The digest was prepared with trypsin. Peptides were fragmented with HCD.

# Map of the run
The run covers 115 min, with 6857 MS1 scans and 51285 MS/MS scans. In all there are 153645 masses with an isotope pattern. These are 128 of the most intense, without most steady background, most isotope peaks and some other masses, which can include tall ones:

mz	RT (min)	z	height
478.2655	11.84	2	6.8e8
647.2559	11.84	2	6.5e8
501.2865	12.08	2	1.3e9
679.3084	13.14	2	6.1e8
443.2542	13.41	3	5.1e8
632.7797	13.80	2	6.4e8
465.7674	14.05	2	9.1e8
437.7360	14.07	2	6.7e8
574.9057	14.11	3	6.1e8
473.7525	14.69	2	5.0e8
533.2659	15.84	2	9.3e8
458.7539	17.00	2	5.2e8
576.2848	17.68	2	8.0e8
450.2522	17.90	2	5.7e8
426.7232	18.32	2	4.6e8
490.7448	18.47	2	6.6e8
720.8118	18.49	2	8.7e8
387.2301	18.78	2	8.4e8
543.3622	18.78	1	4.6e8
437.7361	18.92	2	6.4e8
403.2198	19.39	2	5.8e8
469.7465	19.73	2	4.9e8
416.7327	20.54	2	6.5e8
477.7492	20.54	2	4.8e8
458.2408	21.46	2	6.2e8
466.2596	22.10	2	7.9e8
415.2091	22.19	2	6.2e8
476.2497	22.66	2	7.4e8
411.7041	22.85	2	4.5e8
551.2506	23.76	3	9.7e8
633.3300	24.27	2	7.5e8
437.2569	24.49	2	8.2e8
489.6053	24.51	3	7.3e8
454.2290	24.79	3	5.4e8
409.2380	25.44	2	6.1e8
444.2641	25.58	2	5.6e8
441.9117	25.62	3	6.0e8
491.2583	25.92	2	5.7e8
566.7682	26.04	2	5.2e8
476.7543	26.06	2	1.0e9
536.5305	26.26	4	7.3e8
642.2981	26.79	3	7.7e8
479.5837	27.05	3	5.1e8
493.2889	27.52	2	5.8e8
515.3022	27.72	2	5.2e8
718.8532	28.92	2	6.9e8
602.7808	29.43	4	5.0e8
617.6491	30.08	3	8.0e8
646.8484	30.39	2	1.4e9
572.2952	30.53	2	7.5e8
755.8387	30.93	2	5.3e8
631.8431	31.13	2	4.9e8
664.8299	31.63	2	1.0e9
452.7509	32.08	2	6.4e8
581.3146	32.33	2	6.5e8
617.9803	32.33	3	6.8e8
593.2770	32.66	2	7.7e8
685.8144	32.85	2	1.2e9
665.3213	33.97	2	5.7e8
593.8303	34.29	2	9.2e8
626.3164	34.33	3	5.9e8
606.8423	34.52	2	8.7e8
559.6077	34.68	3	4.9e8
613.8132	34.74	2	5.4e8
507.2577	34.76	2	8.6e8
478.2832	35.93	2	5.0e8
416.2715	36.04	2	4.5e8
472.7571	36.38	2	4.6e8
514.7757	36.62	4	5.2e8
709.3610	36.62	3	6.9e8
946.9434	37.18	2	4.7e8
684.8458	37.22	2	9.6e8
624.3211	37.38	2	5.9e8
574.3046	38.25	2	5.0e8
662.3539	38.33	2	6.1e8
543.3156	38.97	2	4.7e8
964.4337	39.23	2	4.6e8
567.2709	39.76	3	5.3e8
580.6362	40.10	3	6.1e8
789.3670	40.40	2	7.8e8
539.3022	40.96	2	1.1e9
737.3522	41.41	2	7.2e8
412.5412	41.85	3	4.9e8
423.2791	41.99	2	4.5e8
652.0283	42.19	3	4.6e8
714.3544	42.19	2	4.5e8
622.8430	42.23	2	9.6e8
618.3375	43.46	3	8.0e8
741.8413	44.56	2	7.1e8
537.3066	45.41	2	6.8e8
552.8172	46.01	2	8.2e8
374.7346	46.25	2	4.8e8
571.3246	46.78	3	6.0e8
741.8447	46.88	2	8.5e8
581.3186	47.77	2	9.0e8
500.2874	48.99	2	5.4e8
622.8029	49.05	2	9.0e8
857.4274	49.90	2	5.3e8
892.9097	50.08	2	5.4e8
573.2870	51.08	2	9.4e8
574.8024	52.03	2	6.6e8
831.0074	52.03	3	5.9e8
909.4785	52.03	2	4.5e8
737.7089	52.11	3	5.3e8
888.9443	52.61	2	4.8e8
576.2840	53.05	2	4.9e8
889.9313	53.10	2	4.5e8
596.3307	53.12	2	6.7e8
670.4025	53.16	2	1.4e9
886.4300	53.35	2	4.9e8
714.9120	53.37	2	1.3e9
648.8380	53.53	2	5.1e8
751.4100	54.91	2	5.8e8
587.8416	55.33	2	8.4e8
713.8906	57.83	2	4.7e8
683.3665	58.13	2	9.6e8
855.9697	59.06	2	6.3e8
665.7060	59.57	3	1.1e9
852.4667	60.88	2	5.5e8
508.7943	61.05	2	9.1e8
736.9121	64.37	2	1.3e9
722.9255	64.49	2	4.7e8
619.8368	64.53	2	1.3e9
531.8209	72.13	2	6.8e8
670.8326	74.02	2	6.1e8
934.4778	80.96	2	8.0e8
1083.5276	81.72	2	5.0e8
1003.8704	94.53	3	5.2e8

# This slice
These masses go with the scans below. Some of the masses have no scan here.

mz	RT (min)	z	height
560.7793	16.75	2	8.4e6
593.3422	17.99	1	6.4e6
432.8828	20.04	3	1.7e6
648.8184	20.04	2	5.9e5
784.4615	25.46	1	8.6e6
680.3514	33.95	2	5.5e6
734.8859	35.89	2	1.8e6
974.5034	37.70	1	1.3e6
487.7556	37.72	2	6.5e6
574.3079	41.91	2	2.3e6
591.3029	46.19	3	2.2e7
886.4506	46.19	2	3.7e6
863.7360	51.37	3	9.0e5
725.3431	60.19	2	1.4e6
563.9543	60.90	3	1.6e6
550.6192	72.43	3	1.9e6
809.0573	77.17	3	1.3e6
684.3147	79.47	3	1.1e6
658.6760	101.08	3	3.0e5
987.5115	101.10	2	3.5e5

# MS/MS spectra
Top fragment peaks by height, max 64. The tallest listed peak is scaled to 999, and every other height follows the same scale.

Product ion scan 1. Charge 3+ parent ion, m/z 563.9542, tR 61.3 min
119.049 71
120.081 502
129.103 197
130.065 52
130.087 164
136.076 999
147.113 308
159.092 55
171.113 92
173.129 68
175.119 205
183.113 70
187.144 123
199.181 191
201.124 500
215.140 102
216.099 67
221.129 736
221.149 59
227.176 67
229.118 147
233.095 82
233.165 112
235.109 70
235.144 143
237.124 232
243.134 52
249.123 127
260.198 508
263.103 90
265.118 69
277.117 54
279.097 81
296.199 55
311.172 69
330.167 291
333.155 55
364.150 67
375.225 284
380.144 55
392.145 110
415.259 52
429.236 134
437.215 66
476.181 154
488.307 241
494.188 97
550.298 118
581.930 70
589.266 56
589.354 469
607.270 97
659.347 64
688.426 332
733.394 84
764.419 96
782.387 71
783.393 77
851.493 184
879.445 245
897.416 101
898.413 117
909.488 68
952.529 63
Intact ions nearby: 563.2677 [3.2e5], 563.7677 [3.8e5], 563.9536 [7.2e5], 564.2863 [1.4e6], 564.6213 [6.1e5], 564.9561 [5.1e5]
Top candidate: IGGTYDMTYVTLDIK
ID confidence: 99%
Marked peaks: Imm-Y (136.076), y_2 (260.198), y_5 (589.354), y_6 (688.426), y_1 (147.113), internal TLD (330.167), y_3 (375.225), y_4 (488.307), y_1-H2O (129.103), y_7 (851.493), y_1-NH3 (130.087), internal VTLD (429.236), b_6 (607.270), b_2 (171.113), b_4-H2O (311.172), internal GGT (216.099), y_8 (952.529), b_6-H2O (589.266), internal TYD (380.144)

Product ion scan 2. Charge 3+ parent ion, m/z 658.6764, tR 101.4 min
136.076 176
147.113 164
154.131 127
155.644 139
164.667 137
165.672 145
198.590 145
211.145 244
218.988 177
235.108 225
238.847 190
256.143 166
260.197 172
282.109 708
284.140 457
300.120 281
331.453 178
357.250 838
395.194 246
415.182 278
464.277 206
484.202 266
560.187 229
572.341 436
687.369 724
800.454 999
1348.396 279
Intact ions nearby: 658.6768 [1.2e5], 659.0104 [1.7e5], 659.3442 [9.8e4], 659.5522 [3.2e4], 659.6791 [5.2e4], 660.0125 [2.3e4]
Top candidate: DPSIPWMSFLLDTNPLK
ID confidence: 90%
Marked peaks: y_7 (800.454), y_3 (357.250), y_6 (687.369), b_3-H2O (282.109), internal PW (284.140), y_5 (572.341), b_3 (300.120), internal PWM (415.182), b_4-H2O (395.194), internal IP (211.145), internal SF (235.108), y_2 (260.197), internal PW-CO (256.143), y_1 (147.113)

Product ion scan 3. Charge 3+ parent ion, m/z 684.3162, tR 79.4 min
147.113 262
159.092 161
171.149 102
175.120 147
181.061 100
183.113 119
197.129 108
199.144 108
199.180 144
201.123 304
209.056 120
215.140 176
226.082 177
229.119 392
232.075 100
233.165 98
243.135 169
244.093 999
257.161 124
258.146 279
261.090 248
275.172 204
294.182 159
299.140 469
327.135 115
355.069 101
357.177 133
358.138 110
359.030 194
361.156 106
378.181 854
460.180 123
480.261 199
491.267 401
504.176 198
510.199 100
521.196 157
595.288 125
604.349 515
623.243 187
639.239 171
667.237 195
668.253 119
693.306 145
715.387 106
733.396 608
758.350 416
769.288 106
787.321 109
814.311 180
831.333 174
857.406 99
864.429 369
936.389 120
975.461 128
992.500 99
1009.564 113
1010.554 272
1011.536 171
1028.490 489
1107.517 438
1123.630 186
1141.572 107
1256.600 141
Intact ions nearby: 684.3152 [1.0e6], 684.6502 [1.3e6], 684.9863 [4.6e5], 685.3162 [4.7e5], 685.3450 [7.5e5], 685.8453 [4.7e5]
Top candidate: YYGGNEFIDQMELLCQK
ID confidence: 99%
Marked peaks: y_3 (378.181), y_6 (733.396), y_5 (604.349), a_2 (299.140), y_9 (1107.517), y_4 (491.267), y_7 (864.429), y_2-NH3 (258.146), y_1 (147.113), y_2 (275.172), internal DQME (504.176), b_6-NH3 (667.237), b_7-NH3 (814.311), b_7 (831.333), internal IDQ (357.177), y_8-NH3 (975.461), y_2-H2O (257.161), b_2 (327.135), internal GGNE (358.138), y_3-NH3 (361.156), y_6-H2O (715.387), y_8 (992.500)

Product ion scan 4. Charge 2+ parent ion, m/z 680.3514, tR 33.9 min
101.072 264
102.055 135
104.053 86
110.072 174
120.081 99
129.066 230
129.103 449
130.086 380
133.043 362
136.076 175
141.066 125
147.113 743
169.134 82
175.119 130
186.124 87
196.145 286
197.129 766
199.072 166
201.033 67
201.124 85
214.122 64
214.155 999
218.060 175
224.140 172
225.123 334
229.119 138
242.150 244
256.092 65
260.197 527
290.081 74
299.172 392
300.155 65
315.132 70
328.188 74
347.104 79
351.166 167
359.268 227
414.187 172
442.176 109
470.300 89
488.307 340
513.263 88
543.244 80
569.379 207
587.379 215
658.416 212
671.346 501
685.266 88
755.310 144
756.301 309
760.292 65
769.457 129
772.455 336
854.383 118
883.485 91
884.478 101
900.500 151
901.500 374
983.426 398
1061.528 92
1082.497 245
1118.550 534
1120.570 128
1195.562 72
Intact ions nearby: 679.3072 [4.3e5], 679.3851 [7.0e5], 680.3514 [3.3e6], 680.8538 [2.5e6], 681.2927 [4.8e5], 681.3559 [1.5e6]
Top candidate: QLGC[Carbamidomethyl]ENAVEVIK
ID confidence: 99%
Marked peaks: a_2 (214.155), y_1 (147.113), y_10 (1118.550), y_2 (260.197), prec-H2O++ (671.346), y_1-H2O (129.103), b_9-H2O (983.426), b_3 (299.172), y_1-NH3 (130.086), y_8 (901.500), Imm-C(cam) (133.043), y_4 (488.307), y_7 (772.455), b_2-NH3 (225.123), b_7-NH3 (756.301), a_1 (101.072), b_10-H2O (1082.497), b_2 (242.150), y_3 (359.268), y_5 (587.379), y_6 (658.416), internal GC[Carbamidomethyl] (218.060), b_2-H2O (224.140), b_7-H2O (755.310), internal VE (229.119), Imm-E (102.055), b_8-H2O (854.383), b_4-NH3 (442.176), y_8-NH3 (884.478), y_9 (1061.528), y_8-H2O (883.485), y_4-H2O (470.300), b_6-NH3 (685.266), internal VE-CO (201.124), internal GC[Carbamidomethyl]E (347.104), internal C[Carbamidomethyl]E (290.081), internal VEV (328.188), internal ENA (315.132), internal AVE (300.155)

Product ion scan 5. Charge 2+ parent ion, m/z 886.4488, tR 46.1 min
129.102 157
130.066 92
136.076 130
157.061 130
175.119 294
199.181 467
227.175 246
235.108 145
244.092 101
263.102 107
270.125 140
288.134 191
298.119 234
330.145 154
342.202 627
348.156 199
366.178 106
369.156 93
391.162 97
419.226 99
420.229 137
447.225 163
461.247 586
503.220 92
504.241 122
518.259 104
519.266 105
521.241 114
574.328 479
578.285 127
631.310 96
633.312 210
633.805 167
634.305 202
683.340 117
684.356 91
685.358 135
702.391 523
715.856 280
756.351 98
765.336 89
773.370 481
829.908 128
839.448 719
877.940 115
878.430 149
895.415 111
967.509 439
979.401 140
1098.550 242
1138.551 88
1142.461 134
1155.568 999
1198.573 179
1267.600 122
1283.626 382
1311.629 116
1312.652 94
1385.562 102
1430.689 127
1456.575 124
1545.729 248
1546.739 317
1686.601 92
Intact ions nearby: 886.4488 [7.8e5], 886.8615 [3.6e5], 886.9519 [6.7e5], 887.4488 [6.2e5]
Top candidate: LIDFQGMQHQIGQTR
ID confidence: 99%
Marked peaks: y_10 (1155.568), y_7 (839.448), b_3 (342.202), y_4 (461.247), y_6 (702.391), y_13++ (773.370), y_5 (574.328), a_2 (199.181), y_8 (967.509), y_11 (1283.626), y_13 iso1 (1546.739), y_1 (175.119), y_12++ (715.856), y_13 (1545.729), b_2 (227.175), y_9 (1098.550), y_11-H2O++ (633.312), y_11-NH3++ iso1 (634.305), b_10 (1198.573), y_11-NH3++ (633.805), internal DF-CO (235.108), y_7++ (420.229), y_6-NH3 (685.358), y_14++ (829.908), y_12 (1430.689), y_10++ (578.285), internal IDFQ (504.241), prec-NH3++ (877.940), internal DF (263.102), internal DFQ (391.162), y_10-NH3 (1138.551)

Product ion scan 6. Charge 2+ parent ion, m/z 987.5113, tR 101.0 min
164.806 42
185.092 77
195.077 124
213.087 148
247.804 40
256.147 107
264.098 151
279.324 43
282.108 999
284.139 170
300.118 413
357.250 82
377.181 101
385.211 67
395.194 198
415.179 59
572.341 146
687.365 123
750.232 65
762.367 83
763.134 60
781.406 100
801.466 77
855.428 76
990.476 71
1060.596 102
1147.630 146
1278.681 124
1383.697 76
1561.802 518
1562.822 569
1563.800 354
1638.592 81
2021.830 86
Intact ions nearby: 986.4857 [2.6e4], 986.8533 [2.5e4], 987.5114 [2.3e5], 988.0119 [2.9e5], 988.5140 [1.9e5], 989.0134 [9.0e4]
Same neutral mass as scan 2, at another charge and at about the same time. Recurring here: scan 2's b_3, y_3, y_5 and y_6.
Top candidate: DPSIPWMSFLLDTNPLK
ID confidence: 99%
Marked peaks: b_3-H2O (282.108), y_13 (1561.802), b_3 (300.118), b_4-H2O (395.194), internal PW (284.139), b_2 (213.087), y_10 (1147.630), y_5 (572.341), b_2-H2O (195.077), y_11 (1278.681), y_6 (687.365), y_9 (1060.596), y_13++ (781.406), internal PWMSFL (762.367), y_3 (357.250), a_2 (185.092), internal PWM (415.179)

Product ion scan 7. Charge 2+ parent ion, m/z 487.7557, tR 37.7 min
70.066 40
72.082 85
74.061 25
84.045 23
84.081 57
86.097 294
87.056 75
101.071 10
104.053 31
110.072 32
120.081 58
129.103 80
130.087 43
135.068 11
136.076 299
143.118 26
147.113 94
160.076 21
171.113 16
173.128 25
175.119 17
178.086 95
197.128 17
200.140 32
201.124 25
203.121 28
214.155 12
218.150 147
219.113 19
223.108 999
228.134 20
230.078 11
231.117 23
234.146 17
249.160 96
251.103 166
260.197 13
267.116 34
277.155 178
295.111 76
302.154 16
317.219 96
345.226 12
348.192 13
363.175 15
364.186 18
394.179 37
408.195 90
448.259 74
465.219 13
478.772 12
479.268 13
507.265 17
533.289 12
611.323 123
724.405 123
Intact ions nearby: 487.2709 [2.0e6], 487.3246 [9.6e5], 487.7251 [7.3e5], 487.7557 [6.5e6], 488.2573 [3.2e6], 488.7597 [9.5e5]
Top candidate: SYLYMVAK
ID confidence: 99%
Marked peaks: a_2 (223.108), Imm-Y (136.076), Imm-L/I (86.097), internal YL (277.155), b_2 (251.103), y_2 (218.150), y_5 (611.323), y_6 (724.405), y_3 (317.219), internal YL-CO (249.160), y_1 (147.113), internal LYM (408.195), Imm-V (72.082), y_1-H2O (129.103), internal YM (295.111), y_4 (448.259), Imm-K-NH3 (84.081), y_1-NH3 (130.087), internal YMV (394.179), internal YM-CO (267.116), y_2-H2O (200.140), Imm-M (104.053), internal MV-CO (203.121), internal VA-CO (143.118), y_2-NH3 (201.124), internal MV (231.117), b_3 (364.186), internal LYMV (507.265), internal VA (171.113), internal MVA (302.154), internal YMVA (465.219)

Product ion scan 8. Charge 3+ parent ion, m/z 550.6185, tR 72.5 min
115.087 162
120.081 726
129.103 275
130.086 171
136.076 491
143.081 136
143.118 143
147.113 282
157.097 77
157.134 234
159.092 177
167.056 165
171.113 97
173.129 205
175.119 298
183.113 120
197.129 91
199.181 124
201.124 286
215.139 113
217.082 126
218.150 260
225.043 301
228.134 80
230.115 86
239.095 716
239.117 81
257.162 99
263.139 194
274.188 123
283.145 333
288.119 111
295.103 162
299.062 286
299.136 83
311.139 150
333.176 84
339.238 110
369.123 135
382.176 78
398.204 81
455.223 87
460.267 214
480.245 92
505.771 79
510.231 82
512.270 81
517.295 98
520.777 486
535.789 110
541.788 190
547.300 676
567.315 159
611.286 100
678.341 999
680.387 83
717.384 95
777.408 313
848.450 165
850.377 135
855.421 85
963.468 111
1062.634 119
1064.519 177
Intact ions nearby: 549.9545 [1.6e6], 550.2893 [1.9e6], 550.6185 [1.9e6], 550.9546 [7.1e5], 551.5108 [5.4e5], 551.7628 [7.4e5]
Top candidate: AASSVGITDAVMSWVR
ID confidence: 99%
Marked peaks: y_5 (678.341), y_4 (547.300), y_6 (777.408), y_1 (175.119), y_3 (460.267), Imm-W (159.092), y_9 (1064.519), y_7 (848.450), a_2 (115.087), b_2 (143.081), y_2 (274.188), internal TDA (288.119), y_8 (963.468), y_2-NH3 (257.162), b_6-H2O (455.223), b_3 (230.115), b_10-H2O (855.421), b_4-H2O (299.136), b_5-H2O (398.204)

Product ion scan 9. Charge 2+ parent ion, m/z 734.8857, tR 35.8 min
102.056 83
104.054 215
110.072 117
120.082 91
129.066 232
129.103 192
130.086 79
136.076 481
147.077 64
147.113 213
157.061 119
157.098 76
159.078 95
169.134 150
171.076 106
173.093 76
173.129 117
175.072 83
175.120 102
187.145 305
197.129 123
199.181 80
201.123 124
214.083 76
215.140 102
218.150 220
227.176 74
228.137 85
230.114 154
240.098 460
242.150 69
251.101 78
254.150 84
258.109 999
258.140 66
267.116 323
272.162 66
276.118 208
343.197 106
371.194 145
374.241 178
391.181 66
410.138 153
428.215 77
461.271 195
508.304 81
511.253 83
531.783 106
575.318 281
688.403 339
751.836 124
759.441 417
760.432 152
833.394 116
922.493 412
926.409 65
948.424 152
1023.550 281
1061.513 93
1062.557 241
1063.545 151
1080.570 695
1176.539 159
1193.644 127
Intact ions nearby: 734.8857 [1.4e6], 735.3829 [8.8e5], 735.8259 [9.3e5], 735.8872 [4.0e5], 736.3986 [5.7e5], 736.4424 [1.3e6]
Top candidate: SSTLGTYALNSGVAK
ID confidence: 99%
Marked peaks: b_3-H2O (258.109), y_11 (1080.570), Imm-Y (136.076), y_8 (759.441), y_9 (922.493), y_7 (688.403), internal TL-CO (187.145), y_6 (575.318), y_10 (1023.550), y_11-H2O (1062.557), y_2 (218.150), y_1 (147.113), b_3 (276.118), y_5 (461.271), y_1-H2O (129.103), y_4 (374.241), y_11-NH3 (1063.545), b_4-H2O (371.194), y_12 (1193.644), y_2-NH3 (201.123), internal TL-H2O (197.129), b_2-H2O (157.061), y_11-H2O++ (531.783), internal TL (215.140), internal GT (159.078), internal LN (228.137), internal TLG-H2O (254.150), b_2 (175.072), y_1-NH3 (130.086), b_5-H2O (428.215), internal GV (157.098), internal TLG (272.162), a_2 (147.077)

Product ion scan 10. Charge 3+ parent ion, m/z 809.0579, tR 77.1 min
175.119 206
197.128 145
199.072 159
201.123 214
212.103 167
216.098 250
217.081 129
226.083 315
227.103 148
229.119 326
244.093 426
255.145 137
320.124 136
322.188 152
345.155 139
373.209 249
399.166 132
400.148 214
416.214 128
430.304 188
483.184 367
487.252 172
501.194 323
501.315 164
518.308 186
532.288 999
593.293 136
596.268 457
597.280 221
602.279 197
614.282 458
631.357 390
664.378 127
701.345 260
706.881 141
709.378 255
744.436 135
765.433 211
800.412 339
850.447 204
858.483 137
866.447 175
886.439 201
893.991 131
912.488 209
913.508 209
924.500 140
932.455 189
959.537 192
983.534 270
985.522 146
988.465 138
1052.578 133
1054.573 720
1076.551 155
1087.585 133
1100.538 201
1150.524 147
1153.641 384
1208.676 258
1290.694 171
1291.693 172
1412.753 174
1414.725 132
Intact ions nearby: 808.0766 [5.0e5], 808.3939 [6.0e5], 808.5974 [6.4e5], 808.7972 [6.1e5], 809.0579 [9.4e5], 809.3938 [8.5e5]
Top candidate: VEVPNMNPGTFYYLVVDNPEK
ID confidence: 90%
Marked peaks: y_7 (800.412), b_2 (229.119), y_6 (701.345), y_3 (373.209), a_2 (201.123), y_8 (913.508), y_5 (602.279), y_4 (487.252), y_9 (1076.551)
Probably mixed in: FDGALNVDLNEFQTNLVPYPR, 3+, precursor 808.08. Ions: y_1 (175.119), b_3 (320.124), y_4 (532.288), y_5 (631.357), y_6 (744.436), y_7 (858.483), y_8 (959.537), y_9 (1087.585)

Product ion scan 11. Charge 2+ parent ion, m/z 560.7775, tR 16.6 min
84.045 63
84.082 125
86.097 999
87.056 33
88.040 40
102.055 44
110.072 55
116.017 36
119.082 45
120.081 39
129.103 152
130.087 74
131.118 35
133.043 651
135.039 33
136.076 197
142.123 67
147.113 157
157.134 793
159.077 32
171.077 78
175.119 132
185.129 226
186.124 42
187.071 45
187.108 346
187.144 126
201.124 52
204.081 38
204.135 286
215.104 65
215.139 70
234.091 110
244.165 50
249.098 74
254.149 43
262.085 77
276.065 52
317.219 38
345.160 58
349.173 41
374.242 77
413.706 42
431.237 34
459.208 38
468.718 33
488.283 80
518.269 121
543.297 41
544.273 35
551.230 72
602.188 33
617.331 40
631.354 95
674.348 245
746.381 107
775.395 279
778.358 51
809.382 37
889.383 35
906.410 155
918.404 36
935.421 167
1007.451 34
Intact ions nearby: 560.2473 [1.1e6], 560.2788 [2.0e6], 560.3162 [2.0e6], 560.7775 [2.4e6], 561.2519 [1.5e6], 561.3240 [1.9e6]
Top candidate: LTC[Carbamidomethyl]DLSQQR
ID confidence: 99%
Marked peaks: Imm-L/I (86.097), Imm-C(cam) (133.043), y_7 (906.410), y_1 (175.119), a_2 (187.144), y_4 (518.269), y_6 (746.381), y_5 (631.354), b_2 (215.139), Imm-Q-NH3 (84.045), Imm-D (88.040), y_7-NH3 (889.383), y_3 (431.237), y_8 (1007.451)
Probably mixed in: ALC[Carbamidomethyl]TGENGIGK, 2+, precursor 560.28. Ions: y_1 (147.113), b_2 (185.129), y_2 (204.135), y_3 (317.219), b_3 (345.160), y_4 (374.242), y_5 (488.283), y_7 (674.348), y_8 (775.395), y_9 (935.421)

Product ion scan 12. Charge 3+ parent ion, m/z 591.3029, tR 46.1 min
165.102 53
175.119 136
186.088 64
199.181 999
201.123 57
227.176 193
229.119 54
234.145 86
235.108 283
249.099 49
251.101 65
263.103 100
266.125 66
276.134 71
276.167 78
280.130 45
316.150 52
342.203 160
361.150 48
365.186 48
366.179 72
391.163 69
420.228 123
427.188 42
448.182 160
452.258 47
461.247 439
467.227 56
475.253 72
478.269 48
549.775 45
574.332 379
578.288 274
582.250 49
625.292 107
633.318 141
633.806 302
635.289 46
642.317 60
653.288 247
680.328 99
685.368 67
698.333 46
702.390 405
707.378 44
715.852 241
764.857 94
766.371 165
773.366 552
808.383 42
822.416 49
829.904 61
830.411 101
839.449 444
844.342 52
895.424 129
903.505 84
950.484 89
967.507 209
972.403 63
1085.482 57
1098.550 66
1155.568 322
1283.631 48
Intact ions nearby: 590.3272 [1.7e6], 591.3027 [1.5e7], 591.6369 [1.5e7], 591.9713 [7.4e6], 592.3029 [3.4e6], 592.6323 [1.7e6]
Same neutral mass as scan 5, in a different charge state and at about the same time. Recurring here: that scan's y_8, y_9, y_10, y_10++, y_11, y_12++, y_13++ and y_14++.
Top candidate: LIDFQGMQHQIGQTR
ID confidence: 99%
Marked peaks: a_2 (199.181), y_13++ (773.366), y_7 (839.449), y_4 (461.247), y_6 (702.390), y_5 (574.332), y_10 (1155.568), y_11-NH3++ (633.806), internal DF-CO (235.108), y_10++ (578.288), y_12++ (715.852), y_8 (967.507), b_2 (227.176), b_3 (342.203), internal DFQG (448.182), y_11-H2O++ (633.318), y_1 (175.119), y_7++ (420.228), y_14++ iso1 (830.411), internal DF (263.103), y_13-NH3++ (764.857), y_8-NH3 (950.484), y_2 (276.167), y_8-H2O++ (475.253), internal FQ (276.134), internal DFQ (391.163), y_6-NH3 (685.368), y_9 (1098.550), internal QH (266.125), internal QG (186.088), y_14++ (829.904), y_11++ (642.317), internal ID-CO (201.123), internal ID (229.119), y_7-NH3 (822.416), y_11 (1283.631), y_9++ (549.775)

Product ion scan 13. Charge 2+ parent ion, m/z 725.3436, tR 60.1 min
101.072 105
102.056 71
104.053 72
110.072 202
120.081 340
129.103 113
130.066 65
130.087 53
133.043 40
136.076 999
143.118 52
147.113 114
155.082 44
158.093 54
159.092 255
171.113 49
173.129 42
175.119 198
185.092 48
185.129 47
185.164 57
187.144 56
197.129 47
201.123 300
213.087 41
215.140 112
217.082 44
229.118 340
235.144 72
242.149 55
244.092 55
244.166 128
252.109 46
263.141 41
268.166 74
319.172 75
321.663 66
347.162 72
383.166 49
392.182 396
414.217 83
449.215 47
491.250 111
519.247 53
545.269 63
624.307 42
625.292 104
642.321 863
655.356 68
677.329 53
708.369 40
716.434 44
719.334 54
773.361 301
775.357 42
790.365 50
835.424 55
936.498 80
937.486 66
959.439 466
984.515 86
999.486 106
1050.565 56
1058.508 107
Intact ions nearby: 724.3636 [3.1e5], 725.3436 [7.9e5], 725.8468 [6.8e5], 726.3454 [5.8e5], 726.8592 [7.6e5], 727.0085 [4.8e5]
Top candidate: DLYVWMPPESGR
ID confidence: 99%
Marked peaks: Imm-Y (136.076), y_6 (642.321), y_8 (959.439), b_3 (392.182), b_2 (229.118), y_7 (773.361), a_2 (201.123), Imm-W (159.092), y_1 (175.119), b_4 (491.250), y_9 (1058.508), y_6-NH3 (625.292), y_3 (319.172), Imm-M (104.053), internal YV-CO (235.144), Imm-E (102.056), y_6++ (321.663), y_5 (545.269), y_1-NH3 (158.093), b_5 (677.329), b_6-H2O (790.365), internal YVW (449.215), internal ES (217.082), y_6-H2O (624.307), internal YV (263.141)

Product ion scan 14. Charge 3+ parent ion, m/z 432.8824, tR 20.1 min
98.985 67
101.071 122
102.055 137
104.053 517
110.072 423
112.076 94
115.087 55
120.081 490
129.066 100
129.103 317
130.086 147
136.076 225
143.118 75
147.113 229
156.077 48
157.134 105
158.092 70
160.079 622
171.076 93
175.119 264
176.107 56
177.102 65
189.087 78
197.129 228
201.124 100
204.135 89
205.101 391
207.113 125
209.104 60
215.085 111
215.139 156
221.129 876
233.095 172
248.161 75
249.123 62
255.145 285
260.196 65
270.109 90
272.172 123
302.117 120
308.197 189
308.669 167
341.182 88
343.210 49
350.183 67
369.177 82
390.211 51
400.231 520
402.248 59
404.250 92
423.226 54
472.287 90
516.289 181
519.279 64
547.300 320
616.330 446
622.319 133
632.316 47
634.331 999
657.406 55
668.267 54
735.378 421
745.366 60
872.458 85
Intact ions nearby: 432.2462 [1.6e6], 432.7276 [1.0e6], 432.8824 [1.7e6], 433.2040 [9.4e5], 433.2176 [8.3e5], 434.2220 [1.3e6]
Top candidate: TDAHNELNNLR
ID confidence: 90%
Marked peaks: Imm-H (110.072), y_1 (175.119), y_4 (516.289), Imm-E (102.055), b_3-H2O (270.109), y_7 (872.458), a_2 (189.087), y_1-NH3 (158.092), y_3 (402.248), b_6 (668.267)

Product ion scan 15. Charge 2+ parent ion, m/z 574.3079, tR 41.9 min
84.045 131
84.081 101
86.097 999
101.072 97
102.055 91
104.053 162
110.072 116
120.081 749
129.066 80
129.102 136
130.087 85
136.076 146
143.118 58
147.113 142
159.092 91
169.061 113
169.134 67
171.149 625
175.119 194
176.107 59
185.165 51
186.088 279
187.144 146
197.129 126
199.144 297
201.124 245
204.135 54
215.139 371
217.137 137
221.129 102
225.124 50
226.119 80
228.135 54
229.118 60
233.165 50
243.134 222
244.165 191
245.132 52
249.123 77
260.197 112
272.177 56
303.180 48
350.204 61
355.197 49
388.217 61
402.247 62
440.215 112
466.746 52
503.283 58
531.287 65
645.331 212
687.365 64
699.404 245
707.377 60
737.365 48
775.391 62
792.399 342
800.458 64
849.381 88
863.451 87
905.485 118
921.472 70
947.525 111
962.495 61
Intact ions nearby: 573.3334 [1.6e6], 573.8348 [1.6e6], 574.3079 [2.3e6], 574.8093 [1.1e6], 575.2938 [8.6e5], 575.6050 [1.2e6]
Top candidate: ELIFNEVQR
ID confidence: 99%
Marked peaks: Imm-L/I (86.097), Imm-F (120.081), a_2 (215.139), y_6 (792.399), b_2 (243.134), y_5 (645.331), y_1 (175.119), Imm-E-H2O (84.045), y_7 (905.485), Imm-Q (101.072), a_1 (102.055), y_4 (531.287), y_3 (402.247), b_4 (503.283), b_2-H2O (225.124), y_2 (303.180)

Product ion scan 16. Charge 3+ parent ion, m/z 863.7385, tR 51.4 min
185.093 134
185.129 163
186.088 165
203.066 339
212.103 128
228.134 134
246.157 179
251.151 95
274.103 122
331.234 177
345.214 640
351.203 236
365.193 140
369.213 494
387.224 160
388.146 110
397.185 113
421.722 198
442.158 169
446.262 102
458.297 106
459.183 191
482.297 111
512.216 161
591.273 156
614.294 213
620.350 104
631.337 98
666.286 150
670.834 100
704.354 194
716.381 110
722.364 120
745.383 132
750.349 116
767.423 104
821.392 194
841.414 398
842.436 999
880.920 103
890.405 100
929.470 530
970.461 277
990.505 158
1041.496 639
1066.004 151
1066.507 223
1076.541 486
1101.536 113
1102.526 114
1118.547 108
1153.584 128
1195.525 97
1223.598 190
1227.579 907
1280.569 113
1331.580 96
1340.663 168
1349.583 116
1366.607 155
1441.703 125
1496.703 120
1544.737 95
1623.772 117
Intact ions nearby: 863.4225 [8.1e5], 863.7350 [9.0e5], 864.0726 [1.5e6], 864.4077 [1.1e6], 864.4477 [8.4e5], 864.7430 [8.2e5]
Top candidate: SDANAADAIHGANASFFSPNNADALK
ID confidence: 99%
Marked peaks: y_8 (842.436), y_9 (929.470), y_10 (1076.541), b_2 (203.066), y_21++ iso1 (1066.507), y_8++ (421.722), b_5 (459.183), y_11 (1223.598), y_3 (331.234), b_5-NH3 (442.158), b_6-H2O (512.216), b_15 (1366.607), y_21++ (1066.004), y_7 (745.383), b_3 (274.103), y_16 (1623.772), b_15-NH3 (1349.583), internal PNNA (397.185), y_22++ (1101.536), b_4 (388.146), y_17++ (880.920), y_4 (446.262), y_6 (631.337)
Probably mixed in: ALTTIWAEHLSEEAR, 2+, precursor 863.94. Ions: b_2 (185.129), y_2 (246.157), b_4 (387.224), y_5 (591.273), y_6 (704.354), y_7 (841.414), y_8 (970.461), y_9 (1041.496), y_10 (1227.579), y_11 (1340.663), y_12 (1441.703)

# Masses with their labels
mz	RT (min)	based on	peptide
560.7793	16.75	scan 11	LTC[Carbamidomethyl]DLSQQR
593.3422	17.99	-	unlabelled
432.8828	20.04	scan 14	TDAHNELNNLR
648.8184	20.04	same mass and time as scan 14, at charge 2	TDAHNELNNLR
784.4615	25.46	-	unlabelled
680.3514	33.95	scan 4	QLGC[Carbamidomethyl]ENAVEVIK
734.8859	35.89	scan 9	SSTLGTYALNSGVAK
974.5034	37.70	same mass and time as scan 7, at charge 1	SYLYMVAK
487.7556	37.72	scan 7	SYLYMVAK
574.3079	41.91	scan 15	ELIFNEVQR
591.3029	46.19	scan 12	LIDFQGMQHQIGQTR
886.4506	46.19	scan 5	LIDFQGMQHQIGQTR
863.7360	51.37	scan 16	SDANAADAIHGANASFFSPNNADALK
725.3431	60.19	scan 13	DLYVWMPPESGR
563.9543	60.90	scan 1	IGGTYDMTYVTLDIK
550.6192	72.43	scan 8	AASSVGITDAVMSWVR
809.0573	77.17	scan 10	VEVPNMNPGTFYYLVVDNPEK
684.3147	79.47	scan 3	YYGGNEFIDQMELLCQK
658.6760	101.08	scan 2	DPSIPWMSFLLDTNPLK
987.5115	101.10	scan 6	DPSIPWMSFLLDTNPLK